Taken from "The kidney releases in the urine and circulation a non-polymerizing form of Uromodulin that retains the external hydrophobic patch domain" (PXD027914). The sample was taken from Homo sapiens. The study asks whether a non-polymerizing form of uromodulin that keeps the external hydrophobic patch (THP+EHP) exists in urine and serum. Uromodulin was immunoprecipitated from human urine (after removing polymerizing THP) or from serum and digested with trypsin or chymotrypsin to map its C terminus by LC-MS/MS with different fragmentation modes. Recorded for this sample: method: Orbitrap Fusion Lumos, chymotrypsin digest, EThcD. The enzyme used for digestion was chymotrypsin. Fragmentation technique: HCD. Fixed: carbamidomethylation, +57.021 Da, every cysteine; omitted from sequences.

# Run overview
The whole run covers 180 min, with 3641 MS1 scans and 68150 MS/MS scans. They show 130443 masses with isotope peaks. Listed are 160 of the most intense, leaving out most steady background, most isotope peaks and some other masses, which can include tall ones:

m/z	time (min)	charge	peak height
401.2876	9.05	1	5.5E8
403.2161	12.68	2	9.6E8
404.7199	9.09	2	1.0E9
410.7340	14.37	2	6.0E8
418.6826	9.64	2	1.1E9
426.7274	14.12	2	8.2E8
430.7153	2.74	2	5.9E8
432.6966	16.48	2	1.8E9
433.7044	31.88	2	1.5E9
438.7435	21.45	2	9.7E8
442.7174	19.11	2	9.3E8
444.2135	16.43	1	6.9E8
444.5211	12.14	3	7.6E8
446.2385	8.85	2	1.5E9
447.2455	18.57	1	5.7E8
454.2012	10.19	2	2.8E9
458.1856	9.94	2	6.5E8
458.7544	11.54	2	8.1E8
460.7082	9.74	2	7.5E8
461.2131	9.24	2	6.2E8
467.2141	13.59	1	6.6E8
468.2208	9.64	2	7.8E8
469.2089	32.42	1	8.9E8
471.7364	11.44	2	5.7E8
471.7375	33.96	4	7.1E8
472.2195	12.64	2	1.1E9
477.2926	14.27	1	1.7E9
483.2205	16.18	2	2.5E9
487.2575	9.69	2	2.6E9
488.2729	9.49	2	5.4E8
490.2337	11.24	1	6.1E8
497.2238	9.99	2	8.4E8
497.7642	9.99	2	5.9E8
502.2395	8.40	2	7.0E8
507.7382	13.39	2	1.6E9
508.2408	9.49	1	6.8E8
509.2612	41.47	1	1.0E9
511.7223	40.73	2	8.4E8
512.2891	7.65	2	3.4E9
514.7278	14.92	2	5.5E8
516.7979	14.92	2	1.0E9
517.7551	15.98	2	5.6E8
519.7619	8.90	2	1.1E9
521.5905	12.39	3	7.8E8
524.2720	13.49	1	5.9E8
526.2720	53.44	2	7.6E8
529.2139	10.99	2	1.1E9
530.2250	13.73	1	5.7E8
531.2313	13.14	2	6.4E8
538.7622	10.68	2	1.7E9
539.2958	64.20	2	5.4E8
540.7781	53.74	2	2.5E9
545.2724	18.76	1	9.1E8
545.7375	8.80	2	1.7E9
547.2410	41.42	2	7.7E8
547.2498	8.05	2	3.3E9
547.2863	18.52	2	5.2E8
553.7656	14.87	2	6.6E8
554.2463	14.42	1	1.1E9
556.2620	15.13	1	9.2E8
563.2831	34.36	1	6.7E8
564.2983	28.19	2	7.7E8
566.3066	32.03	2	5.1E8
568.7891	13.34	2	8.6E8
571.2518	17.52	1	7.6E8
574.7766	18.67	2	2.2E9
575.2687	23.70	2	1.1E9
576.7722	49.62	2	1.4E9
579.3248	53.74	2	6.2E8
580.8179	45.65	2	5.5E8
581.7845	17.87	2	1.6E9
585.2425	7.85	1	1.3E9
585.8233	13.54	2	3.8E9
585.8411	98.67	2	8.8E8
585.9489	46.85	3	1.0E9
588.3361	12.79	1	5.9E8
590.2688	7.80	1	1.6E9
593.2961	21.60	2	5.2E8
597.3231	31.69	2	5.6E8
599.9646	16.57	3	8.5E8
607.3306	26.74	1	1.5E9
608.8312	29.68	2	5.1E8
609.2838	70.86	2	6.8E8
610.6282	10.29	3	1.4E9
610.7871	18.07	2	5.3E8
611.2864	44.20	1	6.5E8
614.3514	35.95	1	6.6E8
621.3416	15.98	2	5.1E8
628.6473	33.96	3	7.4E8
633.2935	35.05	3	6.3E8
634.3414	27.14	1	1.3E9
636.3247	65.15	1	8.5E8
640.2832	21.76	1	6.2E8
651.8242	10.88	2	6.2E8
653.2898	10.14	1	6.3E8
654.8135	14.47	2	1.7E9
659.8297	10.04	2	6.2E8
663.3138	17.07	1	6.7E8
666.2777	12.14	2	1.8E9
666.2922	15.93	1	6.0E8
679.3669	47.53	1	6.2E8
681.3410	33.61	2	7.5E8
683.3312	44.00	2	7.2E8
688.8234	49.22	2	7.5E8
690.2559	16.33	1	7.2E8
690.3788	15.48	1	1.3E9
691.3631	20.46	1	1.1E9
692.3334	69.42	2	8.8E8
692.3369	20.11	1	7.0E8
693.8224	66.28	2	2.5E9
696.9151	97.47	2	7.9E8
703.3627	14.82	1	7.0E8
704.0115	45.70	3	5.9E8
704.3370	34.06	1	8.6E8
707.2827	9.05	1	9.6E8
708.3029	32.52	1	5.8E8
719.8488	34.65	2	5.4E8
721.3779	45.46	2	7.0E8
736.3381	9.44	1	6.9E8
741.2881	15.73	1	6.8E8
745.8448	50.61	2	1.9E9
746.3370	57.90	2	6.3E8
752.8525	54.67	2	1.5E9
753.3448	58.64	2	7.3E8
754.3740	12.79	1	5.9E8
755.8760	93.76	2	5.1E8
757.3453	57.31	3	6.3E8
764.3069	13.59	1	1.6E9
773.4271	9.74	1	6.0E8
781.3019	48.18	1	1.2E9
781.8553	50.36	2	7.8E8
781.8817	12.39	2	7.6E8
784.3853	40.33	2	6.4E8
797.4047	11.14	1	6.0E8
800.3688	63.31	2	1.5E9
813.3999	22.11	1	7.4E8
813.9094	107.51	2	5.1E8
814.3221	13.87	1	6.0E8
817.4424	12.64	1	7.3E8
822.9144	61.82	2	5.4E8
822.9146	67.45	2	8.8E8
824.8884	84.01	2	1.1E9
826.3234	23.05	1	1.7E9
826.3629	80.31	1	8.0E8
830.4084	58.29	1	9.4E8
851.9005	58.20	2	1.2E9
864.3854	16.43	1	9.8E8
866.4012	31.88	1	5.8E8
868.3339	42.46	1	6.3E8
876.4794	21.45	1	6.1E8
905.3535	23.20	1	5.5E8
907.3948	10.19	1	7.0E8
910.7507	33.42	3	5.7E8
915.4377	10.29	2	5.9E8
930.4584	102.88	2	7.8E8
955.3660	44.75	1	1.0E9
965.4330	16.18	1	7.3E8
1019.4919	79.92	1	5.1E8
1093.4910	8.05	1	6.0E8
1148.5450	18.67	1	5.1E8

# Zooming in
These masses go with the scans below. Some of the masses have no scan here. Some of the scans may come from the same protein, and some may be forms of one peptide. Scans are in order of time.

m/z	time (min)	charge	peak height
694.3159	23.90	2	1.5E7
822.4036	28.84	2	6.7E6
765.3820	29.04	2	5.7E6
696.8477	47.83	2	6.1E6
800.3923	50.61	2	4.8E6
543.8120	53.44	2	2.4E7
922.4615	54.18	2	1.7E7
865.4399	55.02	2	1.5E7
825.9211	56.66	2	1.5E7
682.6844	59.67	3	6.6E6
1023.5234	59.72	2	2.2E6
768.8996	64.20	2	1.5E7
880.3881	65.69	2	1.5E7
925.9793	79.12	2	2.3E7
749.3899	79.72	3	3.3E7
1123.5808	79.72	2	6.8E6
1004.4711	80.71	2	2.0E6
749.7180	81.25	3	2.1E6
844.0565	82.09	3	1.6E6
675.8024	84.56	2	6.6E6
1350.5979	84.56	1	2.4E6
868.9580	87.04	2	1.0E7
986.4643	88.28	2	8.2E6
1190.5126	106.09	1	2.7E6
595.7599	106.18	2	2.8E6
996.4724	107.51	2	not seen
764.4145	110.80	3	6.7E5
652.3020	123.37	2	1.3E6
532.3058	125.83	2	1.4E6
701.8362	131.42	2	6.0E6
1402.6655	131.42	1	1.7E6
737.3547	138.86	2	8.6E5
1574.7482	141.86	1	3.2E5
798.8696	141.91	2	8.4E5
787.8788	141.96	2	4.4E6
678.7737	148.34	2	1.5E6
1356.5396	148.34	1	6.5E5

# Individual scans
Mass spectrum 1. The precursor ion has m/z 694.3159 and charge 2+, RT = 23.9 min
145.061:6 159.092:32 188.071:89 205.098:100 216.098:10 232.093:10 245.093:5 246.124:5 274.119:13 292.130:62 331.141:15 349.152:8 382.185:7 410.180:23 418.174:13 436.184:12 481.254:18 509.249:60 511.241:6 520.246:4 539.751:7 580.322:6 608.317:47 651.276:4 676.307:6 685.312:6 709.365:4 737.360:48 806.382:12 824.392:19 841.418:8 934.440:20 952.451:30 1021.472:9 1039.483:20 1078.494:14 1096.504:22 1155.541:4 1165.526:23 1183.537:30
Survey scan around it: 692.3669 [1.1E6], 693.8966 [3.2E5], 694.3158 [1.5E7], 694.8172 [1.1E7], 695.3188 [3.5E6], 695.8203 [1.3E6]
Peaks accounted for:
mz,ion
205.098,y1 +W
292.130,y2 +S
349.152,y3 +G
436.184,y4 +S
651.276,y6 +SQ
410.180,b4
509.249,b5 +V
608.317,b6 +V
737.360,b7 +E
824.392,b8 +S
952.451,b9 +Q
1039.483,b10 +S
520.246,b10²⁺
1096.504,b11 +G
1183.537,b12 +S
274.119,y2-H2O
331.141,y3-H2O
418.174,y4-H2O
806.382,b8-H2O
934.440,b9-H2O
1021.472,b10-H2O
511.241,b10-H2O²⁺
1078.494,b11-H2O
539.751,b11-H2O²⁺
1165.526,b12-H2O
382.185,a4
481.254,a5
580.322,a6
709.365,a7
1155.541,a12
685.312,prec-H2O²⁺
145.061,int SG
216.098,int NT
232.093,int SGS
159.092,imm W
Top candidate: GNTHVVESQSGSW (very high)

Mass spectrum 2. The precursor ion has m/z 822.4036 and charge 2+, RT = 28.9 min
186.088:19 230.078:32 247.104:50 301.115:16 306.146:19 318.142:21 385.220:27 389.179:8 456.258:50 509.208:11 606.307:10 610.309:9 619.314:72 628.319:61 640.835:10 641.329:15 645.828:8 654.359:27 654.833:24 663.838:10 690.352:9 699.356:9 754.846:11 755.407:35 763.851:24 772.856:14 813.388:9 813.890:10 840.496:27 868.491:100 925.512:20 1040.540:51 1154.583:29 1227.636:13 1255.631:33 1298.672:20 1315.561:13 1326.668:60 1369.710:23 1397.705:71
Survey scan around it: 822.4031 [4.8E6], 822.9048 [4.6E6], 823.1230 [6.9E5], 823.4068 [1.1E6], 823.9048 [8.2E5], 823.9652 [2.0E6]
Peaks accounted for:
mz,ion
247.104,y2 +NN
318.142,y3 +A
389.179,y4 +A
385.220,b3 +RVE
456.258,b4 +A
654.359,b6 +PT
755.407,b7 +T
868.491,b8 +L
925.512,b9 +G
1040.540,b10 +D
1154.583,b11 +N
1255.631,b12 +T
628.319,b12²⁺
1326.668,b13 +A
663.838,b13²⁺
1397.705,b14 +A
699.356,b14²⁺
230.078,y2-NH3
301.115,y3-NH3
619.314,b12-H2O²⁺
654.833,b13-H2O²⁺
690.352,b14-H2O²⁺
840.496,a8
1227.636,a12
1298.672,a13
1369.710,a14
813.890,prec-NH3²⁺
186.088,int AN
Top candidate: RVEAPTTLGDNTAANN (very high)

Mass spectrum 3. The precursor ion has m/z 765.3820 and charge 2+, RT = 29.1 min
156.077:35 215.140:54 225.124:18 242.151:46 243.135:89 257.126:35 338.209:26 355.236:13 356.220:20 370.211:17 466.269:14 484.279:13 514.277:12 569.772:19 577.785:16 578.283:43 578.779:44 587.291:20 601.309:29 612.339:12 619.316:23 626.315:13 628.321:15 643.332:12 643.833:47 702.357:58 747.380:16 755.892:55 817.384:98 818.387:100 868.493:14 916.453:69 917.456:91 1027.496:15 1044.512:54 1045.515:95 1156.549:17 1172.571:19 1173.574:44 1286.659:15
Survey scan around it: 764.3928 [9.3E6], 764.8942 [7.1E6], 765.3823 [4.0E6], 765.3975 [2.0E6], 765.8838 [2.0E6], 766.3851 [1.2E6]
Peaks accounted for: none made
Top candidate: none found

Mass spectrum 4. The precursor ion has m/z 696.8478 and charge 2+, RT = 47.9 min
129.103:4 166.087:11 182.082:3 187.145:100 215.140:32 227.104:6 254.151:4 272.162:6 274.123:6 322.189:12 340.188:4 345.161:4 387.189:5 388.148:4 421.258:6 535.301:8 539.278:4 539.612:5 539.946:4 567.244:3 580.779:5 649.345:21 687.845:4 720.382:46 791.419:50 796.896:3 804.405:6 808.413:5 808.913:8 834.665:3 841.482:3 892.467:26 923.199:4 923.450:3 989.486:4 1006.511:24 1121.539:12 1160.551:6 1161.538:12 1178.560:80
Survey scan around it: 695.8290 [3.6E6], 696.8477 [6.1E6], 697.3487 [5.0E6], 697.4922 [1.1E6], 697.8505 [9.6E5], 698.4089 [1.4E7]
Peaks accounted for:
mz,ion
166.087,y1 +F
322.189,y2 +R
421.258,y3 +V
535.301,y4 +N
649.345,y5 +N
720.382,y6 +A
791.419,y7 +A
892.467,y8 +T
1006.511,y9 +N
1121.539,y10 +D
1178.560,y11 +G
215.140,b2 +TL
272.162,b3 +G
387.189,b4 +D
989.486,y9-NH3
1160.551,y11-H2O
1161.538,y11-NH3
580.779,y11-H2O²⁺
254.151,b3-H2O
187.145,a2
687.845,prec-H2O²⁺
388.148,int GDNT
Top candidate: TLGDNTAANNVRF (very high)

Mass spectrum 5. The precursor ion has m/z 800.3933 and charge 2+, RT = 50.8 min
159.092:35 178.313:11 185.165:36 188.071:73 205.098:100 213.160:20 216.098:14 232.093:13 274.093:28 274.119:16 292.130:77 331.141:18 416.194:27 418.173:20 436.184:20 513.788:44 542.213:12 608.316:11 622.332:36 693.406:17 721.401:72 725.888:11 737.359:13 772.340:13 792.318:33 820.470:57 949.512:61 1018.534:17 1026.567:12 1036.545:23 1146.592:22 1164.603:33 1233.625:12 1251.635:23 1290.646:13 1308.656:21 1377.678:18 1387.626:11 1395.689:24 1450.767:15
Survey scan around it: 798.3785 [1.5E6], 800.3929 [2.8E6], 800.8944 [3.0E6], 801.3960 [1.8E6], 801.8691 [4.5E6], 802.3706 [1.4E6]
Compared with scan 1, the neutral mass is about 212.15 Da heavier. Shared peaks include that scan's y1, y2 and y4. Moved by the same mass: scan 1's b4 to 622.332 (b6 here), b5 to 721.401 (b7 here), b6 to 820.470 (b8 here), b7 to 949.512 (b9 here), b8 to 1036.545 (b10 here).
Peaks accounted for:
mz,ion
205.098,y1 +W
292.130,y2 +S
436.184,y4 +SG
1387.626,y13
213.160,b2 +VL
622.332,b6
721.401,b7 +V
820.470,b8 +V
949.512,b9 +E
1036.545,b10 +S
1164.603,b11 +Q
1251.635,b12 +S
1308.656,b13 +G
1395.689,b14 +S
274.119,y2-H2O
331.141,y3-H2O
418.173,y4-H2O
1018.534,b10-H2O
1146.592,b11-H2O
1233.625,b12-H2O
1290.646,b13-H2O
1377.678,b14-H2O
185.165,a2
693.406,a7
216.098,int NT
232.093,int SGS
159.092,imm W
Top candidate: VLGNTHVVESQSGSW (very high)

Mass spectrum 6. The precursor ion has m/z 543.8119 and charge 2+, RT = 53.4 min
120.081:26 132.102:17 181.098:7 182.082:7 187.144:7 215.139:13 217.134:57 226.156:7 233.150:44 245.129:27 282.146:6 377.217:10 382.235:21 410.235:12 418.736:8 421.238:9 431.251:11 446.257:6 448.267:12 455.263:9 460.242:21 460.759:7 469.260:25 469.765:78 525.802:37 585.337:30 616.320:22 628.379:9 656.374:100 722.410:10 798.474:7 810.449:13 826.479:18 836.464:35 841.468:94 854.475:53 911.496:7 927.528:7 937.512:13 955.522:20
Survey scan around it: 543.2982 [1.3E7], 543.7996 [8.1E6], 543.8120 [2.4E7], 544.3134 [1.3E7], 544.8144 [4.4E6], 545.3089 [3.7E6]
Peaks accounted for:
mz,ion
132.102,y1 +L
233.150,y2 +T
431.251,y4 +PT
585.337,b5
656.374,b6 +A
377.217,b7²⁺ +P
854.475,b8 +T
955.522,b9 +T
215.139,y2-H2O
836.464,b8-H2O
418.736,b8-H2O²⁺
937.512,b9-H2O
469.260,b9-H2O²⁺
628.379,a6
826.479,a8
927.528,a9
Top candidate: SLRVEAPTTL (very high)

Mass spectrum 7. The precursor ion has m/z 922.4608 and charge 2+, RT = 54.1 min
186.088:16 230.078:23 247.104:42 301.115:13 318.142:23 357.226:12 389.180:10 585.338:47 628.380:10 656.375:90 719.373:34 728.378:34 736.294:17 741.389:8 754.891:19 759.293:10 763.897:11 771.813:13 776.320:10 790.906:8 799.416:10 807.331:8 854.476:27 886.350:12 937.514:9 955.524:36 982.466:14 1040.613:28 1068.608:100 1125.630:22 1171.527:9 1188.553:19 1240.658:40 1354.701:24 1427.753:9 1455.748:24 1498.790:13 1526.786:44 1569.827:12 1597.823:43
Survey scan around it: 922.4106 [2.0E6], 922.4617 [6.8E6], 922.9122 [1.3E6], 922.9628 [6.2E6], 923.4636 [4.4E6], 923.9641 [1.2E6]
Relative to scan 2, the neutral mass is about 200.11 Da heavier. The peaks in common include that scan's y2, y3 and y4. Shifted by that mass: that scan's b3 to 585.338 (b5 here), b4 to 656.375 (b6 here), b6 to 854.476 (b8 here), b7 to 955.524 (b9 here), b8 to 1068.608 (b10 here).
Peaks accounted for:
mz,ion
247.104,y2 +NN
318.142,y3 +A
389.180,y4 +A
776.320,y8
1188.553,y12
357.226,b3 +SLR
585.338,b5 +VE
656.375,b6 +A
854.476,b8 +PT
955.524,b9 +T
1068.608,b10 +L
1125.630,b11 +G
1240.658,b12 +D
1354.701,b13 +N
1455.748,b14 +T
728.378,b14²⁺
1526.786,b15 +A
763.897,b15²⁺
1597.823,b16 +A
799.416,b16²⁺
230.078,y2-NH3
301.115,y3-NH3
759.293,y8-NH3
1171.527,y12-NH3
937.514,b9-H2O
719.373,b14-H2O²⁺
754.891,b15-H2O²⁺
790.906,b16-NH3²⁺
628.380,a6
1040.613,a10
1427.753,a14
1498.790,a15
1569.827,a16
186.088,int AN
Top candidate: SLRVEAPTTLGDNTAANN (very high)

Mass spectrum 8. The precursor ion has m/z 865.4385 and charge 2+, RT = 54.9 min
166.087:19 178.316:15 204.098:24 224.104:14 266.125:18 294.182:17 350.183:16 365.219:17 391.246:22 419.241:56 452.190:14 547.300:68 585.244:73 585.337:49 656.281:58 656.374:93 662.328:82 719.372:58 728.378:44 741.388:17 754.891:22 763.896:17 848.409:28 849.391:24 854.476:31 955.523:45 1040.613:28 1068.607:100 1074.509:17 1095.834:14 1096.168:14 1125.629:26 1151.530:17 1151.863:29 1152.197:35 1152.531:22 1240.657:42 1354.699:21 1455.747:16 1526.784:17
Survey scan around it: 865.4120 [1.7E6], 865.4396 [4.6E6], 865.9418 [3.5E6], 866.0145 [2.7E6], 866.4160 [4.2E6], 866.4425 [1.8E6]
Relative to scan 7, this peptide measures about 114.04 Da lighter. Recurring here: that scan's b10, b11, b12, b13, b14, b14²⁺, b15 and b15²⁺. Moved by the same mass: scan 7's y3 to 204.098 (y2 here), y12 to 1074.509 (y11 here).
Peaks accounted for:
mz,ion
204.098,y2 +AN
1074.509,y11
585.337,b5
656.374,b6 +A
854.476,b8 +PT
955.523,b9 +T
1068.607,b10 +L
1125.629,b11 +G
1240.657,b12 +D
1354.699,b13 +N
1455.747,b14 +T
728.378,b14²⁺
1526.784,b15 +A
763.896,b15²⁺
719.372,b14-H2O²⁺
754.891,b15-H2O²⁺
1040.613,a10
Top candidate: SLRVEAPTTLGDNTAAN (very high)

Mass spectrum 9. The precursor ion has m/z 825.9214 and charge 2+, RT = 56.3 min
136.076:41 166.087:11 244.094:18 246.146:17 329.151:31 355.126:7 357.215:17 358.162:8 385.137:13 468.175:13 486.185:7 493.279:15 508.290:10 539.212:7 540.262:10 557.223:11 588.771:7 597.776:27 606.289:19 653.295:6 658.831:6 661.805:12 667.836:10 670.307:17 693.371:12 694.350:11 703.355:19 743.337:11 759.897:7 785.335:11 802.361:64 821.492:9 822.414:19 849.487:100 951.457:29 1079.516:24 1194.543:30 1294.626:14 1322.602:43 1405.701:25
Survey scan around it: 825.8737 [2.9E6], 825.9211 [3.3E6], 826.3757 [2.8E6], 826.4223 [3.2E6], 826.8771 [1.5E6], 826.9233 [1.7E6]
Peaks accounted for:
mz,ion
246.146,y2 +LN
802.361,y8
1294.626,y13
357.215,b3 +KVE
849.487,b8
667.836,b13²⁺
1405.701,b14 +A
703.355,b14²⁺
759.897,b15²⁺ +L
785.335,y8-NH3
493.279,b10-H2O²⁺
658.831,b13-H2O²⁺
694.350,b14-H2O²⁺
821.492,a8
385.137,int PGDD
486.185,int PGDDT
557.223,int PGDDTA
Top candidate: KVEPPQGIPGDDTALN (high)

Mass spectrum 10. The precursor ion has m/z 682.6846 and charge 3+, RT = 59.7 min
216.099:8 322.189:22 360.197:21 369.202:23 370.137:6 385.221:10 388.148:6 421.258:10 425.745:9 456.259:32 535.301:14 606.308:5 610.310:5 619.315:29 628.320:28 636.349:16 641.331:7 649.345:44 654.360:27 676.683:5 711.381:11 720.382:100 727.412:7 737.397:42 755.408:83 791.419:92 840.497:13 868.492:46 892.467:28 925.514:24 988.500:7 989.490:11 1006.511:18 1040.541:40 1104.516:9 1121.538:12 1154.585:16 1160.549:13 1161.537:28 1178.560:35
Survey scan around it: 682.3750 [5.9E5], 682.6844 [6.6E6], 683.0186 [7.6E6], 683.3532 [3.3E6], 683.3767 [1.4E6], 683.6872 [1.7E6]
Compared with scan 2, the neutral mass is about 402.24 Da heavier. Recurring here: scan 2's b4, b6, b7, b8, b9, b10, b11 and b12²⁺. Shifted by that mass: scan 2's y2 to 649.345 (y5 here), y3 to 720.382 (y6 here), y4 to 791.419 (y7 here).
Peaks accounted for:
mz,ion
322.189,y2 +RF
421.258,y3 +V
535.301,y4 +N
649.345,y5 +N
720.382,y6 +A
791.419,y7 +A
892.467,y8 +T
1006.511,y9 +N
1121.538,y10 +D
1178.560,y11 +G
385.221,b3 +RVE
456.259,b4 +A
654.360,b6 +PT
755.408,b7 +T
868.492,b8 +L
925.514,b9 +G
1040.541,b10 +D
1154.585,b11 +N
628.320,b12²⁺ +T
988.500,y9-H2O
989.490,y9-NH3
1104.516,y10-NH3
1160.549,y11-H2O
1161.537,y11-NH3
636.349,b6-H2O
737.397,b7-H2O
369.202,b7-H2O²⁺
425.745,b8-H2O²⁺
619.315,b12-H2O²⁺
727.412,a7
840.497,a8
676.683,prec-H2O³⁺
216.099,int NT
388.148,int GDNT
Top candidate: RVEAPTTLGDNTAANNVRF (very high)

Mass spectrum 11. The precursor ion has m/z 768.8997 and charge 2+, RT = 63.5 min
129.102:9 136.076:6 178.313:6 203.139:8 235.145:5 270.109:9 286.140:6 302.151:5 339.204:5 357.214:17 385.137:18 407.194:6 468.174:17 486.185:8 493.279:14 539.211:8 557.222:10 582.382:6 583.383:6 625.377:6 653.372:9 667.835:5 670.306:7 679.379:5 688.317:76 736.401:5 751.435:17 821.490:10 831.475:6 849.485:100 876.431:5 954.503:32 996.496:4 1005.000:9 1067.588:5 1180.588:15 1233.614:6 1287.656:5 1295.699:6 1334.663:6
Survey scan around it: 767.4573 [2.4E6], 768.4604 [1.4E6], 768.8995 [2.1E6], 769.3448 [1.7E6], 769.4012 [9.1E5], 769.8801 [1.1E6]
Against scan 9, the neutral mass is about 114.04 Da lighter. Recurring here: scan 9's b3, b8 and b13²⁺. Shifted by that mass: scan 9's y8 to 688.317 (y7 here), y13 to 1180.588 (y12 here).
Peaks accounted for:
mz,ion
203.139,y2 +AL
688.317,y7
1180.588,y12
357.214,b3 +KVE
679.379,b6 +PPQ
736.401,b7 +G
849.485,b8 +I
1233.614,b12
1334.663,b13 +T
667.835,b13²⁺
670.306,y7-H2O
339.204,b3-H2O
831.475,b8-H2O
493.279,b10-H2O²⁺
821.490,a8
270.109,int PGD
385.137,int PGDD
486.185,int PGDDT
557.222,int PGDDTA
Top candidate: KVEPPQGIPGDDTAL (high)

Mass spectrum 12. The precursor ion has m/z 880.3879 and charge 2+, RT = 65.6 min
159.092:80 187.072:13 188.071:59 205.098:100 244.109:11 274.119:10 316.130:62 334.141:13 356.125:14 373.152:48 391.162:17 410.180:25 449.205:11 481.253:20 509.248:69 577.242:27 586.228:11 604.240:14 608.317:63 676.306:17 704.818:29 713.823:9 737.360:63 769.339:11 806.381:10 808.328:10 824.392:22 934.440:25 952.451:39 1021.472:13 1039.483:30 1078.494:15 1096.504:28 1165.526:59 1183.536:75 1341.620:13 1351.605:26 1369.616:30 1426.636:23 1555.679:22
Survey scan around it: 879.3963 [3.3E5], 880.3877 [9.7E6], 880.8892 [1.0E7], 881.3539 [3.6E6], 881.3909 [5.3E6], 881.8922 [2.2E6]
Compared with scan 1, this peptide measures about 372.14 Da heavier. Shared peaks include that scan's b6, b7, b8, b9, b10, b11, b12 and y1. Shifted by that mass: scan 1's y4 to 808.328 (y7 here).
Peaks accounted for:
mz,ion
205.098,y1 +W
334.141,y2 +E
391.162,y3 +G
577.242,y4 +W
808.328,y7 +SGS
410.180,b4
509.248,b5 +V
608.317,b6 +V
737.360,b7 +E
824.392,b8 +S
952.451,b9 +Q
1039.483,b10 +S
1096.504,b11 +G
1183.536,b12 +S
1369.616,b13 +W
1426.636,b14 +G
713.823,b14²⁺
1555.679,b15 +E
316.130,y2-H2O
373.152,y3-H2O
806.381,b8-H2O
934.440,b9-H2O
1021.472,b10-H2O
1078.494,b11-H2O
1165.526,b12-H2O
1351.605,b13-H2O
676.306,b13-H2O²⁺
704.818,b14-H2O²⁺
769.339,b15-H2O²⁺
481.253,a5
1341.620,a13
187.072,int GE
244.109,int WG
274.119,int SW
159.092,imm W
Top candidate: GNTHVVESQSGSWGEW (very high)

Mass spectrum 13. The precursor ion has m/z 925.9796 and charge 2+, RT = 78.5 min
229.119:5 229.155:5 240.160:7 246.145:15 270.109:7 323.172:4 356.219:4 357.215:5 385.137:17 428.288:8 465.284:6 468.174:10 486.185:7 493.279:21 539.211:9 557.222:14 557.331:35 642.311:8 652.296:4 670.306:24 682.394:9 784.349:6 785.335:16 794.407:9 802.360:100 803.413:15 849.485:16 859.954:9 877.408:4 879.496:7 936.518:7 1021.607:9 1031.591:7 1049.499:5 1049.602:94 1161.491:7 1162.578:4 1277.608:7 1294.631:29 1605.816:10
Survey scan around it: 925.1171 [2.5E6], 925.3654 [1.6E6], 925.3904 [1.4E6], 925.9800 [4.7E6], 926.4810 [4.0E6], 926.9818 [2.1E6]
Against scan 9, the neutral mass is about 200.12 Da heavier. The peaks in common include scan 9's y2, y8 and y13. Moved by the same mass, divided by the ion's charge: scan 9's b3 to 557.331 (b5 here), b8 to 1049.602 (b10 here), b14 to 1605.816 (b16 here), b14²⁺ to 803.413 (b16²⁺ here), b15²⁺ to 859.954 (b17²⁺ here).
Peaks accounted for:
mz,ion
246.145,y2 +LN
802.360,y8
1294.631,y13
428.288,b4
557.331,b5 +E
879.496,b8 +PPQ
936.518,b9 +G
1049.602,b10 +I
1605.816,b16
803.413,b16²⁺
859.954,b17²⁺ +L
229.119,y2-NH3
784.349,y8-H2O
785.335,y8-NH3
1277.608,y13-NH3
1031.591,b10-H2O
794.407,b16-H2O²⁺
1021.607,a10
270.109,int PGD
323.172,int PPQ
357.215,int KVE
385.137,int PGDD
486.185,int PGDDT
493.279,int PPQGI
557.222,int PGDDTA
Top candidate: SLKVEPPQGIPGDDTALN (high)

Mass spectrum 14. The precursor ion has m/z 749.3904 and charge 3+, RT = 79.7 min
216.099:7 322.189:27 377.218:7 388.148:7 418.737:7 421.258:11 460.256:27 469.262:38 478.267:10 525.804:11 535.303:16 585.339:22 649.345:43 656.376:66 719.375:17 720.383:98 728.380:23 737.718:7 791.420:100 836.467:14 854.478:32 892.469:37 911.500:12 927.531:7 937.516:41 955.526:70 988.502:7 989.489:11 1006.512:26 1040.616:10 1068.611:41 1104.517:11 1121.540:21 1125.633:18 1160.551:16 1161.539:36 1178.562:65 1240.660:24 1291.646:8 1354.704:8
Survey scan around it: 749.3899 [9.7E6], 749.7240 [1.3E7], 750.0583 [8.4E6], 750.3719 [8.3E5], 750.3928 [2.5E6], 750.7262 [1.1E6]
Compared with scan 10, this peptide measures about 200.12 Da heavier. Shared peaks include that scan's y4, y5, y6, y7, y8, y9, y10 and y11. Moved by the same mass: that scan's b3 to 585.339 (b5 here), b4 to 656.376 (b6 here), b6 to 854.478 (b8 here), b7 to 955.526 (b9 here), b8 to 1068.611 (b10 here).
Peaks accounted for:
mz,ion
322.189,y2 +RF
421.258,y3 +V
535.303,y4 +N
649.345,y5 +N
720.383,y6 +A
791.420,y7 +A
892.469,y8 +T
1006.512,y9 +N
1121.540,y10 +D
1178.562,y11 +G
1291.646,y12 +L
585.339,b5
656.376,b6 +A
377.218,b7²⁺ +P
854.478,b8 +T
955.526,b9 +T
478.267,b9²⁺
1068.611,b10 +L
1125.633,b11 +G
1240.660,b12 +D
1354.704,b13 +N
728.380,b14²⁺ +T
988.502,y9-H2O
989.489,y9-NH3
1104.517,y10-NH3
1160.551,y11-H2O
1161.539,y11-NH3
836.467,b8-H2O
418.737,b8-H2O²⁺
937.516,b9-H2O
469.262,b9-H2O²⁺
525.804,b10-H2O²⁺
719.375,b14-H2O²⁺
927.531,a9
1040.616,a10
216.099,int NT
388.148,int GDNT
Top candidate: SLRVEAPTTLGDNTAANNVRF (very high)

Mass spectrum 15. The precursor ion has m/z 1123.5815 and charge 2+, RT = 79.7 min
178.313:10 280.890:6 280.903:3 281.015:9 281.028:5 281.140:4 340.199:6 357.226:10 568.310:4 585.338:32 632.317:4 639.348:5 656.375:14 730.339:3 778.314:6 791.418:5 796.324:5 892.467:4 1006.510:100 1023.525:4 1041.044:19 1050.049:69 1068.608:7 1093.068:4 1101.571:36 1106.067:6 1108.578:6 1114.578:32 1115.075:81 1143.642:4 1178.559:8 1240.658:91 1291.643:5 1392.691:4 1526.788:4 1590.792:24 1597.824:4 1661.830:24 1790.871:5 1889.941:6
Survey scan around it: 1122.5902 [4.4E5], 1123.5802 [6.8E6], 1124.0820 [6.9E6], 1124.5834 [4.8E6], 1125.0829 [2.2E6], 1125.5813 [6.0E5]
The same neutral mass as scan 14, in a different charge state and at about the same time. The peaks in common include scan 14's b6, b10, b12, y7, y8, y9, y11 and y12.
Peaks accounted for:
mz,ion
791.418,y7
892.467,y8 +T
1006.510,y9 +N
1178.559,y11 +GD
1291.643,y12 +L
1392.691,y13 +T
1590.792,y15 +PT
1661.830,y16 +A
1790.871,y17 +E
1889.941,y18 +V
1023.525,y19²⁺ +R
357.226,b3 +SLR
585.338,b5 +VE
656.375,b6 +A
1068.608,b10
1240.658,b12 +GD
1526.788,b15 +NTA
1597.824,b16 +A
1041.044,b20²⁺
632.317,y5-NH3
340.199,b3-NH3
568.310,b5-NH3
639.348,b6-NH3
1114.578,prec-H2O²⁺
1115.075,prec-NH3²⁺
Top candidate: SLRVEAPTTLGDNTAANNVRF (very high)

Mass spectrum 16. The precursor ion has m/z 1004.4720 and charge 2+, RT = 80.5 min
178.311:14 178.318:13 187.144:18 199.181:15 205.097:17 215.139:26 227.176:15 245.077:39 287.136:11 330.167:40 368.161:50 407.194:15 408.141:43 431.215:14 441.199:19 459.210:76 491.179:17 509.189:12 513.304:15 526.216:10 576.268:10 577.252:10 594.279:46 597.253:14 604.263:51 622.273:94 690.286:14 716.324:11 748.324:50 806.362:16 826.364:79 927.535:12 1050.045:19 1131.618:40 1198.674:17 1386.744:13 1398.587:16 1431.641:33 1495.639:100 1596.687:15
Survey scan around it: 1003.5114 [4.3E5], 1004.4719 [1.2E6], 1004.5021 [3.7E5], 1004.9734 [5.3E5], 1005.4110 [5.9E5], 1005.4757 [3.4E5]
Peaks accounted for:
mz,ion
594.279,y5
806.362,y7 +PD
1398.587,y12
1495.639,y13 +P
748.324,y13²⁺
1596.687,y14 +T
227.176,b2 +LL
513.304,b5 +GQT
215.139,y2-CH4SO
330.167,y3-CH4SO
576.268,y5-H2O
1431.641,y13-CH4SO
716.324,y13-CH4SO²⁺
199.181,a2
287.136,int GQT
690.286,int PPEDNH
Top candidate: LLGQTPPEDNHPDLSDM[+15.9949]L (high)

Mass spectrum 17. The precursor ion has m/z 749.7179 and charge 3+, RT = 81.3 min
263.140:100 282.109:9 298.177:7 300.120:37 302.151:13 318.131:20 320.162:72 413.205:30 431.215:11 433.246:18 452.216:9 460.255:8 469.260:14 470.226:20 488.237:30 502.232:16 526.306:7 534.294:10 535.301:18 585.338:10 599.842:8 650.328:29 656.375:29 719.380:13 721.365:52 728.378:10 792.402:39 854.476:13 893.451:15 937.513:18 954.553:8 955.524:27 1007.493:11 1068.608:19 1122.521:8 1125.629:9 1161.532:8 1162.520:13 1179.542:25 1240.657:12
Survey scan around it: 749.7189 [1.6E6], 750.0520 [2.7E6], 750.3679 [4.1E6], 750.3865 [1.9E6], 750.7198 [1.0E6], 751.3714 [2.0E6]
Compared with scan 14, the neutral mass is about 0.98 Da heavier. The peaks in common include that scan's b6, b8, b9, b10, b11, b12, b14²⁺ and y4. Moved by the same mass: that scan's y5 to 650.328, y6 to 721.365, y7 to 792.402, y8 to 893.451, y9 to 1007.493.
Peaks accounted for:
mz,ion
535.301,y4
650.328,y5 +N[+0.9840]
721.365,y6 +A
792.402,y7 +A
893.451,y8 +T
1007.493,y9 +N
1122.521,y10 +D
1179.542,y11 +G
585.338,b5
656.375,b6 +A
854.476,b8 +PT
955.524,b9 +T
1068.608,b10 +L
1125.629,b11 +G
1240.657,b12 +D
728.378,b14²⁺ +NT
1161.532,y11-H2O
1162.520,y11-NH3
937.513,b9-H2O
469.260,b9-H2O²⁺
719.380,b14-H2O²⁺
Top candidate: SLRVEAPTTLGDNTAAN[+0.9840]NVRF (high)

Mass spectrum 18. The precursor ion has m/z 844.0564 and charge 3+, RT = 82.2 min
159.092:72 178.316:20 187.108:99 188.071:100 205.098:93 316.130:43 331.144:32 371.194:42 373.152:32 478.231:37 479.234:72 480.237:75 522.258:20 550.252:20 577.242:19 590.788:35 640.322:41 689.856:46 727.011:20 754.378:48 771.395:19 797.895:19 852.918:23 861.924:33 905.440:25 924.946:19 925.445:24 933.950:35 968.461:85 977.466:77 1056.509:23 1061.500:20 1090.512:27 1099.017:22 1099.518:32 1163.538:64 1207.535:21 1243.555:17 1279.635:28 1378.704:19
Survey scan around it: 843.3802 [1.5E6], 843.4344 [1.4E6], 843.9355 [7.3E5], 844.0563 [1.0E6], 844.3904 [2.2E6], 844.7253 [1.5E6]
Against scan 12, the neutral mass is about 770.39 Da heavier. The peaks in common include scan 12's y1 and y4. Shifted by that mass, divided by the ion's charge: that scan's b5 to 1279.635 (b12 here), b6 to 1378.704 (b13 here), b14²⁺ to 1099.017 (b21²⁺ here).
Peaks accounted for:
mz,ion
205.098,y1 +W
577.242,y4 +WGE
771.395,b7
522.258,b10²⁺ +GNT
590.788,b11²⁺ +H
1279.635,b12 +V
640.322,b12²⁺
1378.704,b13 +V
689.856,b13²⁺
754.378,b14²⁺ +E
797.895,b15²⁺ +S
861.924,b16²⁺ +Q
905.440,b17²⁺ +S
933.950,b18²⁺ +G
977.466,b19²⁺ +S
1099.017,b21²⁺ +WG
1163.538,b22²⁺ +E
316.130,y2-H2O
373.152,y3-H2O
852.918,b16-H2O²⁺
924.946,b18-H2O²⁺
968.461,b19-H2O²⁺
1061.500,b20-H2O²⁺
1090.512,b21-NH3²⁺
159.092,imm W
925.445,b18-H2O²⁺ isotope
1099.518,b21²⁺ isotope
Top candidate: CARGNVLGNTHVVESQSGSWGEW (very high)

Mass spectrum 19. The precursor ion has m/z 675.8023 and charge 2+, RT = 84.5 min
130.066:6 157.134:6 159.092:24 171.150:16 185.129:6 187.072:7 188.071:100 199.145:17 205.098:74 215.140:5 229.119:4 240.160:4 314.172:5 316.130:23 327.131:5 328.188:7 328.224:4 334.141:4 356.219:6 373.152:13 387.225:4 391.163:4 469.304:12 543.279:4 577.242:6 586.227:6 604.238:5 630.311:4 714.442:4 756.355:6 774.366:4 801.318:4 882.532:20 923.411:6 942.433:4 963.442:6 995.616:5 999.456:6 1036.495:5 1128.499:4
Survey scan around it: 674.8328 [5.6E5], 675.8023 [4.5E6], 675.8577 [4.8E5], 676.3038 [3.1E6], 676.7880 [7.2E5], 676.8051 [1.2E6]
Compared with scan 12, the neutral mass is about 409.17 Da lighter. The peaks in common include scan 12's y1, y2, y3 and y4. Moved by the same mass: scan 12's b6 to 199.145 (b2 here), b7 to 328.188 (b3 here), b9 to 543.279 (b5 here), b10 to 630.311 (b6 here), b12 to 774.366 (b8 here).
Peaks accounted for:
mz,ion
205.098,y1 +W
334.141,y2 +E
391.163,y3 +G
577.242,y4 +W
199.145,b2 +VV
328.188,b3 +E
543.279,b5 +SQ
630.311,b6 +S
774.366,b8 +GS
316.130,y2-H2O
373.152,y3-H2O
756.355,b8-H2O
942.433,b9-H2O
999.456,b10-H2O
1128.499,b11-H2O
171.150,a2
187.072,int GE
229.119,int VE
159.092,imm W
Top candidate: VVESQSGSWGEW (very high)

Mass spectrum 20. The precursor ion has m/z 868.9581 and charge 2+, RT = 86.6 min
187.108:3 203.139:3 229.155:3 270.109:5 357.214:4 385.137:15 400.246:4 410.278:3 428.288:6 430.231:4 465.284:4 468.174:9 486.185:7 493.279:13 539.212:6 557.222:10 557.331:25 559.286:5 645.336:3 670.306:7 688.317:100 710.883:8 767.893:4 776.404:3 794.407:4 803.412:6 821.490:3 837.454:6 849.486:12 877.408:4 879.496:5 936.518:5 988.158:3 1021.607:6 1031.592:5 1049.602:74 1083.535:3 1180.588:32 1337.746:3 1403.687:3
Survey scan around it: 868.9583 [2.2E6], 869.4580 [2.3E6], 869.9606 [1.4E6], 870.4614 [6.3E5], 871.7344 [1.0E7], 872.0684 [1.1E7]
Relative to scan 13, the neutral mass is about 114.04 Da lighter. Shared peaks include that scan's b4, b5, b8, b9, b10 and b16²⁺. Shifted by that mass: scan 13's y8 to 688.317 (y7 here), y13 to 1180.588 (y12 here).
Peaks accounted for:
mz,ion
203.139,y2 +AL
688.317,y7
1083.535,y11
1180.588,y12 +P
428.288,b4
557.331,b5 +E
879.496,b8 +PPQ
936.518,b9 +G
1049.602,b10 +I
767.893,b15²⁺
803.412,b16²⁺ +A
670.306,y7-H2O
410.278,b4-H2O
1031.592,b10-H2O
794.407,b16-H2O²⁺
1021.607,a10
270.109,int PGD
357.214,int KVE
385.137,int PGDD
486.185,int PGDDT
493.279,int PPQGI
557.222,int PGDDTA
Top candidate: SLKVEPPQGIPGDDTAL (very high)

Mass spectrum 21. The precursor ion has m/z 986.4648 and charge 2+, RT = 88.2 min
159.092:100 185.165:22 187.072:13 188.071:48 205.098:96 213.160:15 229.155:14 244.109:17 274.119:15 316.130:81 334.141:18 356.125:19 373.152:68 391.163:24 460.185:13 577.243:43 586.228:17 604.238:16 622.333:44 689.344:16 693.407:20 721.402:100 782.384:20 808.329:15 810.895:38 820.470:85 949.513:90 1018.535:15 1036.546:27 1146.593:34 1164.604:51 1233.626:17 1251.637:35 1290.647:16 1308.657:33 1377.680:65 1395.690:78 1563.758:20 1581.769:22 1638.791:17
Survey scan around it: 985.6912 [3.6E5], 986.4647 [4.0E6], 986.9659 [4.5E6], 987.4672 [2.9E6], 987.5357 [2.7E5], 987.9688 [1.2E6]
Against scan 12, the neutral mass is about 212.15 Da heavier. The peaks in common include scan 12's y1, y2, y3, y4 and y7. Shifted by that mass: scan 12's b4 to 622.333 (b6 here), b5 to 721.402 (b7 here), b6 to 820.470 (b8 here), b7 to 949.513 (b9 here), b8 to 1036.546 (b10 here).
Peaks accounted for:
mz,ion
205.098,y1 +W
334.141,y2 +E
391.163,y3 +G
577.243,y4 +W
808.329,y7 +SGS
213.160,b2 +VL
622.333,b6
721.402,b7 +V
820.470,b8 +V
949.513,b9 +E
1036.546,b10 +S
1164.604,b11 +Q
1251.637,b12 +S
1308.657,b13 +G
1395.690,b14 +S
1581.769,b15 +W
1638.791,b16 +G
316.130,y2-H2O
373.152,y3-H2O
1018.535,b10-H2O
1146.593,b11-H2O
1233.626,b12-H2O
1290.647,b13-H2O
1377.680,b14-H2O
689.344,b14-H2O²⁺
1563.758,b15-H2O
782.384,b15-H2O²⁺
810.895,b16-H2O²⁺
185.165,a2
693.407,a7
187.072,int GE
244.109,int WG
274.119,int SW
460.185,int SWGE
159.092,imm W
Top candidate: VLGNTHVVESQSGSWGEW (very high)

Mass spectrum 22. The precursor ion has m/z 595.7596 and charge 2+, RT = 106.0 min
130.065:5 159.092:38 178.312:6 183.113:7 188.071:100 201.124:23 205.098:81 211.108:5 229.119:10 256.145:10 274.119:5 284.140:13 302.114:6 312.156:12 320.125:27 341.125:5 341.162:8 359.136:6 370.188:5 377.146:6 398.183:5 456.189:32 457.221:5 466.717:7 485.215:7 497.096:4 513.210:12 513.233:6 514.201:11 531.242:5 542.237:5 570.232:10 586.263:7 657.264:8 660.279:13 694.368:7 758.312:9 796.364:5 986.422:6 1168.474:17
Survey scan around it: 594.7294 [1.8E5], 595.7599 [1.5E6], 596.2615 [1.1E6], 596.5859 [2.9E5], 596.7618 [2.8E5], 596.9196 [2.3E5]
Peaks accounted for:
mz,ion
205.098,y1 +W
320.125,y2 +D
377.146,y3 +G
660.279,y5 +PW
229.119,b2 +EV
531.242,b6
986.422,b10
302.114,y2-H2O
359.136,y3-H2O
211.108,b2-H2O
312.156,b3-H2O
513.233,b6-H2O
796.364,b8-H2O
201.124,a2
256.145,int PW-CO
284.140,int PW
341.162,int GPW
398.183,int GGPW
456.189,int PWGD
159.092,imm W
Top candidate: EVTSGGPWGDW (very high)

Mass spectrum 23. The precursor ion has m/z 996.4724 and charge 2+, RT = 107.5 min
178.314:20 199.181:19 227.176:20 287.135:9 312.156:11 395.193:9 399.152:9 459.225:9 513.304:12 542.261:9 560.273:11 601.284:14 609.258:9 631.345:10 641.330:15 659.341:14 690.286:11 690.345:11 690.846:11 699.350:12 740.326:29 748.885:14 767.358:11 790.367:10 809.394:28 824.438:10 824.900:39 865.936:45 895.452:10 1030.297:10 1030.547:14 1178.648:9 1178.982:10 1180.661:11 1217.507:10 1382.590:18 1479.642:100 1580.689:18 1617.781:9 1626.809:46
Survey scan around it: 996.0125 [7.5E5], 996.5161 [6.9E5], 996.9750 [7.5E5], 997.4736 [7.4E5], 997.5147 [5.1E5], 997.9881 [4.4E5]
Against scan 16, the neutral mass is about 16.00 Da lighter. Shared peaks include scan 16's b2 and b5. Moved by the same mass, divided by the ion's charge: scan 16's y7 to 790.367, y12 to 1382.590, y13 to 1479.642, y13²⁺ to 740.326, y14 to 1580.689.
Peaks accounted for:
mz,ion
790.367,y7
1382.590,y12
1479.642,y13 +P
740.326,y13²⁺
1580.689,y14 +T
227.176,b2 +LL
513.304,b5 +GQT
560.273,y5-H2O
199.181,a2
287.135,int GQT
690.286,int PPEDNH
Top candidate: LLGQTPPEDNHPDLSDML (high)

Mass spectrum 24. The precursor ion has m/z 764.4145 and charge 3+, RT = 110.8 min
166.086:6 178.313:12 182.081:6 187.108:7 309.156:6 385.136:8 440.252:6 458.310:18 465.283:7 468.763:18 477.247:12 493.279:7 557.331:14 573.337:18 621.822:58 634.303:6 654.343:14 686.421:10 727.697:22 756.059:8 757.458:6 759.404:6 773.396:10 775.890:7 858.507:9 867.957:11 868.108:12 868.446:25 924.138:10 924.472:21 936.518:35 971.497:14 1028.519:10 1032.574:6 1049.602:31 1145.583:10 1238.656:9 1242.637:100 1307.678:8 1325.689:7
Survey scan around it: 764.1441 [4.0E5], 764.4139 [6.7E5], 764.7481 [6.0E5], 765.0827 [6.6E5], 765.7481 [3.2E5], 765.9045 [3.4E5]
Against scan 13, the neutral mass is about 440.28 Da heavier. Recurring here: scan 13's b5, b9 and b10. Shifted by that mass: scan 13's y2 to 686.421 (y6 here), y8 to 1242.637 (y12 here).
Peaks accounted for:
mz,ion
458.310,y4
573.337,y5 +N[+0.9840]
686.421,y6 +L
757.458,y7 +A
858.507,y8 +T
1145.583,y11 +GDD
1242.637,y12 +P
621.822,y12²⁺
867.957,y17²⁺
557.331,b5
440.252,b8²⁺ +PPQ
936.518,b9 +G
468.763,b9²⁺
1049.602,b10 +I
1032.574,b10-NH3
385.136,int PGDD
493.279,int PPQGI
Top candidate: SLKVEPPQGIPGDDTALN[+0.9840]GIRL (high)

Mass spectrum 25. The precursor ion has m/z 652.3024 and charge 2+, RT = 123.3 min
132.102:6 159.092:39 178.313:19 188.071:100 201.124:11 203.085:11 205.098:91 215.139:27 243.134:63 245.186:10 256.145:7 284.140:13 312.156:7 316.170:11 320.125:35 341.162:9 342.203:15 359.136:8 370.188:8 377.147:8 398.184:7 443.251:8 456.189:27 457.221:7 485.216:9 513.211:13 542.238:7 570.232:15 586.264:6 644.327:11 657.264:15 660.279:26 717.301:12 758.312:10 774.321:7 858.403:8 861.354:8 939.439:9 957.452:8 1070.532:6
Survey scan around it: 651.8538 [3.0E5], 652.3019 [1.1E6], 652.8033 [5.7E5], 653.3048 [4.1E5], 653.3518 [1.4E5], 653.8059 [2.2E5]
Relative to scan 22, the neutral mass is about 113.09 Da heavier. The peaks in common include that scan's y1, y2, y3 and y5. Shifted by that mass: that scan's b2 to 342.203 (b3 here), b6 to 644.327 (b7 here).
Peaks accounted for:
mz,ion
205.098,y1 +W
320.125,y2 +D
377.147,y3 +G
660.279,y5 +PW
717.301,y6 +G
774.321,y7 +G
861.354,y8 +S
243.134,b2 +IE
342.203,b3 +V
443.251,b4 +T
644.327,b7 +SGG
359.136,y3-H2O
215.139,a2
201.124,int VT
256.145,int PW-CO
284.140,int PW
341.162,int GPW
398.184,int GGPW
456.189,int PWGD
159.092,imm W
Top candidate: IEVTSGGPWGDW (very high)

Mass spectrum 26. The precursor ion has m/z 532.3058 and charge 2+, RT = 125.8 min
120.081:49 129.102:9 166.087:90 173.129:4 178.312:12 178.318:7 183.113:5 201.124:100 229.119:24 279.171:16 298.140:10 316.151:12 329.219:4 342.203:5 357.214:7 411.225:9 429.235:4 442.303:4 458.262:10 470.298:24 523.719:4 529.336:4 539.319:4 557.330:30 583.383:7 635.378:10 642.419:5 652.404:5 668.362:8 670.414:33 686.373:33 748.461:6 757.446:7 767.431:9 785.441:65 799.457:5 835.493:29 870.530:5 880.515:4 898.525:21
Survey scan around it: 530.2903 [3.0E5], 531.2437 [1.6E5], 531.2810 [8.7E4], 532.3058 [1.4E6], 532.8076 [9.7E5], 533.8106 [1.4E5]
Peaks accounted for:
mz,ion
166.087,y1 +F
279.171,y2 +L
635.378,y5 +KEV
748.461,y6 +L
835.493,y7 +S
229.119,b2 +N[+0.9840]L
316.151,b3 +S
429.235,b4 +L
557.330,b5 +K
686.373,b6 +E
785.441,b7 +V
898.525,b8 +L
298.140,b3-H2O
411.225,b4-H2O
539.319,b5-H2O
668.362,b6-H2O
767.431,b7-H2O
880.515,b8-H2O
201.124,a2
529.336,a5
757.446,a7
870.530,a8
329.219,int SLK
342.203,int EVL
357.214,int KEV
442.303,int LSLK
458.262,int SLKE
470.298,int LKEV
120.081,imm F
Top candidate: N[+0.9840]LSLKEVLF (very high)

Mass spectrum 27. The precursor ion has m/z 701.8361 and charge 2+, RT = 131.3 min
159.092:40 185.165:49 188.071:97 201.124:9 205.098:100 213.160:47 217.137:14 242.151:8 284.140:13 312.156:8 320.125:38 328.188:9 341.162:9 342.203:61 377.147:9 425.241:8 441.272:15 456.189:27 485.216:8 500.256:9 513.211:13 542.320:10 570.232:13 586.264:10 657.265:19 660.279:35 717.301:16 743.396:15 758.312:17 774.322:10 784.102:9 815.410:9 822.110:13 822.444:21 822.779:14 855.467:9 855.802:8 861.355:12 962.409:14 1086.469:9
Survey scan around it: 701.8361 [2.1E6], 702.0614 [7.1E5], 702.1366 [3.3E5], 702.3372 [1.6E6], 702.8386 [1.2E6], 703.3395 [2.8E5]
Against scan 25, this peptide measures about 99.07 Da heavier. The peaks in common include scan 25's y1, y2, y3, y5, y6, y7 and y8. Moved by the same mass: that scan's b2 to 342.203 (b3 here), b3 to 441.272 (b4 here), b4 to 542.320 (b5 here), b7 to 743.396 (b8 here).
Peaks accounted for:
mz,ion
205.098,y1 +W
320.125,y2 +D
377.147,y3 +G
660.279,y5 +PW
717.301,y6 +G
774.322,y7 +G
861.355,y8 +S
962.409,y9 +T
213.160,b2 +VI
342.203,b3 +E
441.272,b4 +V
542.320,b5 +T
743.396,b8 +SGG
822.444,b9-H2O
185.165,a2
201.124,int VT
284.140,int PW
341.162,int GPW
456.189,int PWGD
159.092,imm W
Top candidate: VIEVTSGGPWGDW (very high)

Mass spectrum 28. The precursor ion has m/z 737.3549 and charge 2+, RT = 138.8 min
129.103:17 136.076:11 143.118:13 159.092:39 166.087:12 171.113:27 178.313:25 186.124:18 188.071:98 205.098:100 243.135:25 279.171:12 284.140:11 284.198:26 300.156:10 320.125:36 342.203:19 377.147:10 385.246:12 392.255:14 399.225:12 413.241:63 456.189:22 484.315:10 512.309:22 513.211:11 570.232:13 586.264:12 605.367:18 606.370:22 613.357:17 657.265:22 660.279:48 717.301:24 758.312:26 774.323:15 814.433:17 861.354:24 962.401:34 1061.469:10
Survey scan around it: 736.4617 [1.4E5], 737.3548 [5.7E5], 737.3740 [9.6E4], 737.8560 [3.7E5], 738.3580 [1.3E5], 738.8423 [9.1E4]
Against scan 27, this peptide measures about 71.04 Da heavier. The peaks in common include that scan's y1, y2, y3, y5, y6, y7, y8 and y9. Shifted by that mass: that scan's b2 to 284.198 (b3 here), b3 to 413.241 (b4 here), b4 to 512.309 (b5 here), b5 to 613.357 (b6 here), b8 to 814.433 (b9 here).
Peaks accounted for:
mz,ion
205.098,y1 +W
320.125,y2 +D
377.147,y3 +G
660.279,y5 +PW
717.301,y6 +G
774.323,y7 +G
861.354,y8 +S
962.401,y9 +T
1061.469,y10 +V
171.113,b2 +AV
284.198,b3 +I
413.241,b4 +E
512.309,b5 +V
613.357,b6 +T
814.433,b9 +SGG
143.118,a2
385.246,a4
484.315,a5
243.135,int IE
284.140,int PW
342.203,int VIE
456.189,int PWGD
159.092,imm W
Top candidate: AVIEVTSGGPWGDW (very high)

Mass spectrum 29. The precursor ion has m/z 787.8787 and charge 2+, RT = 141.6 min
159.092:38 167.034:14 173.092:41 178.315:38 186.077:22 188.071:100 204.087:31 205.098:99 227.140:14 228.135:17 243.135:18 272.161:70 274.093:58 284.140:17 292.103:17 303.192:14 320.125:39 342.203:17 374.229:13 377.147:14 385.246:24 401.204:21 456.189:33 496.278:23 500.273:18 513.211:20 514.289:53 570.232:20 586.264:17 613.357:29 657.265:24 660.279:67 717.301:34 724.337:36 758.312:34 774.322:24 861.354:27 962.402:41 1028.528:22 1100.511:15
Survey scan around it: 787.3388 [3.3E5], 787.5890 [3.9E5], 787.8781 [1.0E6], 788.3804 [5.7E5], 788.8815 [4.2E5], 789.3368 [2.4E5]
Against scan 28, this peptide measures about 101.05 Da heavier. The peaks in common include scan 28's y1, y2, y3, y5, y6, y7, y8 and y9. Shifted by that mass: that scan's b2 to 272.161 (b3 here), b3 to 385.246 (b4 here), b4 to 514.289 (b5 here), b5 to 613.357 (b6 here).
Peaks accounted for:
mz,ion
205.098,y1 +W
320.125,y2 +D
377.147,y3 +G
660.279,y5 +PW
717.301,y6 +G
774.322,y7 +G
861.354,y8 +S
962.402,y9 +T
173.092,b2 +TA
272.161,b3 +V
385.246,b4 +I
514.289,b5 +E
613.357,b6 +V
496.278,b5-H2O
243.135,int IE
284.140,int PW
342.203,int VIE
456.189,int PWGD
159.092,imm W
Top candidate: TAVIEVTSGGPWGDW (very high)

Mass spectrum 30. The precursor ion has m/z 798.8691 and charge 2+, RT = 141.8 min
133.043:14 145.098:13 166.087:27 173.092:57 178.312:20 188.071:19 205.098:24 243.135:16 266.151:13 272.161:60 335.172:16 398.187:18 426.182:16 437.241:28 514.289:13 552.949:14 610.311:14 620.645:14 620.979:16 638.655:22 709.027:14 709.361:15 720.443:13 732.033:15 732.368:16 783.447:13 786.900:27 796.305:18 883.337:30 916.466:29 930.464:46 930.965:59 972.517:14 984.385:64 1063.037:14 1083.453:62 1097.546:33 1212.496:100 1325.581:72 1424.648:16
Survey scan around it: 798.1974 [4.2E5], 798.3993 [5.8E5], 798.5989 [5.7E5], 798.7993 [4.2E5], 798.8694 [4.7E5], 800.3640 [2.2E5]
Against scan 29, this peptide measures about 21.98 Da heavier. Shared peaks include that scan's b2, b3, b5 and y1. Shifted by that mass: scan 29's y7 to 796.305, y8 to 883.337, y9 to 984.385.
Peaks accounted for:
mz,ion
205.098,y1 +W
796.305,y7
883.337,y8 +S
984.385,y9 +T
1083.453,y10 +V
1212.496,y11 +E
1325.581,y12 +I
1424.648,y13 +V
173.092,b2 +TA
272.161,b3 +V
514.289,b5 +IE
145.098,a2
243.135,int IE
Top candidate: TAVIEVTSGGPWGDW, carrying a sodium ion in place of a proton (+21.982 Da) at an undetermined site (high)

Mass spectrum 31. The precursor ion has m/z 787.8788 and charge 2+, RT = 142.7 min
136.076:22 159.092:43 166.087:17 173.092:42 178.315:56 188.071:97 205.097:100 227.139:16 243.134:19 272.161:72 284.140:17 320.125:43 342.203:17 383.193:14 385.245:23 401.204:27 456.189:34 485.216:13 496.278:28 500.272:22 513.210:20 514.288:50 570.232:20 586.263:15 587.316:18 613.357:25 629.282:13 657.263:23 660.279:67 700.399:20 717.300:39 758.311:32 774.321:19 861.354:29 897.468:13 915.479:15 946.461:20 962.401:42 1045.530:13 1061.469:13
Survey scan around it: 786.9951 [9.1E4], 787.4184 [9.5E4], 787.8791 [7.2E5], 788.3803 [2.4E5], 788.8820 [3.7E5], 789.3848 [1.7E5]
Same precursor as scan 29. Shared peaks include scan 29's b6, y1, y2, y5, y6, y7, y8 and y9.
Peaks accounted for:
mz,ion
205.097,y1 +W
320.125,y2 +D
660.279,y5 +PWG
717.300,y6 +G
774.321,y7 +G
861.354,y8 +S
962.401,y9 +T
1061.469,y10 +V
173.092,b2 +TA
272.161,b3 +V
385.245,b4 +I
514.288,b5 +E
613.357,b6 +V
915.479,b10
496.278,b5-H2O
897.468,b10-H2O
243.134,int IE
284.140,int PW
342.203,int VIE
456.189,int PWGD
159.092,imm W
Top candidate: TAVIEVTSGGPWGDW (very high)

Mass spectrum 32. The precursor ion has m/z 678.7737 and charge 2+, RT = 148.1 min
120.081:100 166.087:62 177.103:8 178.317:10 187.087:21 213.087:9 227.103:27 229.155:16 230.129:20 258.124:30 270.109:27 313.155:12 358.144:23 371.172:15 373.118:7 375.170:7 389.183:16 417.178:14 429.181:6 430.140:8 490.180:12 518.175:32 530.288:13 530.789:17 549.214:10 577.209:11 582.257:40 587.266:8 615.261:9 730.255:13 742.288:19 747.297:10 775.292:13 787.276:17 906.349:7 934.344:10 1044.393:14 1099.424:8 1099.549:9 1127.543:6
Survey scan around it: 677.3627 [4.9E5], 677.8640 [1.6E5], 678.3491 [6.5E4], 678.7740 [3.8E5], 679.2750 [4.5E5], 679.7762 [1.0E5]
Peaks accounted for:
mz,ion
166.087,y1 +F
313.155,y2 +F
582.257,y5 +PDG
742.288,y6 +C
1099.424,y9 +PEM
258.124,b2 +AW
615.261,b5 +PEM
775.292,b6 +C
1044.393,b9 +PDG
230.129,a2
587.266,a5
747.297,a6
213.087,int PD
227.103,int PE
270.109,int PDG
358.144,int PEM
373.118,int CPD
417.178,int PDGF
430.140,int CPDG
518.175,int PEMC
730.255,int PEMCPD
120.081,imm F
Top candidate: AWPEMCPDGFF (very high)

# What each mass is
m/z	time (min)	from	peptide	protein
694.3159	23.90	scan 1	GNTHVVESQSGSW	VMO1
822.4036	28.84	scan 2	RVEAPTTLGDNTAANN	VMO1
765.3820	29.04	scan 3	no label	-
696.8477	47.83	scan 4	TLGDNTAANNVRF	VMO1
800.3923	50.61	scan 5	VLGNTHVVESQSGSW	VMO1
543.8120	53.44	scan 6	SLRVEAPTTL	VMO1
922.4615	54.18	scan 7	SLRVEAPTTLGDNTAANN	VMO1
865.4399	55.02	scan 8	SLRVEAPTTLGDNTAAN	VMO1
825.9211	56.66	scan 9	KVEPPQGIPGDDTALN	VMO1
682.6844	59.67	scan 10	RVEAPTTLGDNTAANNVRF	VMO1
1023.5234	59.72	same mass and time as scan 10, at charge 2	RVEAPTTLGDNTAANNVRF	VMO1
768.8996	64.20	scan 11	KVEPPQGIPGDDTAL	VMO1
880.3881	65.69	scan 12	GNTHVVESQSGSWGEW	VMO1
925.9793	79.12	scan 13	SLKVEPPQGIPGDDTALN	VMO1
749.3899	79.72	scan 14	SLRVEAPTTLGDNTAANNVRF	VMO1
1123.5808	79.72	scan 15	SLRVEAPTTLGDNTAANNVRF	VMO1
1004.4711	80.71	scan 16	LLGQTPPEDNHPDLSDM[+15.9949]L	B3GNT2
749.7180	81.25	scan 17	SLRVEAPTTLGDNTAAN[+0.9840]NVRF	VMO1
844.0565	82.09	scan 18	CARGNVLGNTHVVESQSGSWGEW	VMO1
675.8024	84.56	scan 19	VVESQSGSWGEW	VMO1
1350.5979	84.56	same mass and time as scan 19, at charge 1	VVESQSGSWGEW	VMO1
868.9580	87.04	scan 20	SLKVEPPQGIPGDDTAL	VMO1
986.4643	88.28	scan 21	VLGNTHVVESQSGSWGEW	VMO1
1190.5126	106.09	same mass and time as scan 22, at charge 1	EVTSGGPWGDW	VMO1
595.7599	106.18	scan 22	EVTSGGPWGDW	VMO1
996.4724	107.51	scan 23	LLGQTPPEDNHPDLSDML	B3GNT2
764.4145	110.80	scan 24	SLKVEPPQGIPGDDTALN[+0.9840]GIRL	VMO1
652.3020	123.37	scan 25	IEVTSGGPWGDW	VMO1
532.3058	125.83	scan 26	N[+0.9840]LSLKEVLF	B3GNT2
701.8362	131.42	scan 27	VIEVTSGGPWGDW	VMO1
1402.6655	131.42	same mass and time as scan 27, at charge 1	VIEVTSGGPWGDW	VMO1
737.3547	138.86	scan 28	AVIEVTSGGPWGDW	VMO1
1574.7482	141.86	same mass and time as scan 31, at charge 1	TAVIEVTSGGPWGDW	VMO1
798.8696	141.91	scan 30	TAVIEVTSGGPWGDW and a sodium ion in place of a proton (+21.982 Da), position not fixed by the fragments	VMO1
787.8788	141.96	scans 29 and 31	TAVIEVTSGGPWGDW	VMO1
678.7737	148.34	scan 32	AWPEMCPDGFF	VMO1
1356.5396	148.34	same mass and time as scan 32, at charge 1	AWPEMCPDGFF	VMO1

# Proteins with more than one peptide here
- Scans 1, 2, 4, 5, 6, 7, 8, 9, 10, 11, 12, 13, 14, 15, 17, 18, 19, 20, 21, 22, 24, 25, 27, 28, 29, 30, 31 and 32: 24 peptides of Vitelline membrane outer layer protein 1 homolog (VMO1, Q7Z5L0). These scans cover residues 33-58, 63-84, 86-108 and 124-144 of its 202 residues.
- Scans 16, 23 and 26: 2 peptides of N-acetyllactosaminide beta-1,3-N-acetylglucosaminyltransferase 2 (B3GNT2, Q9NY97). These scans cover residues 181-198 and 219-227 of its 397 residues.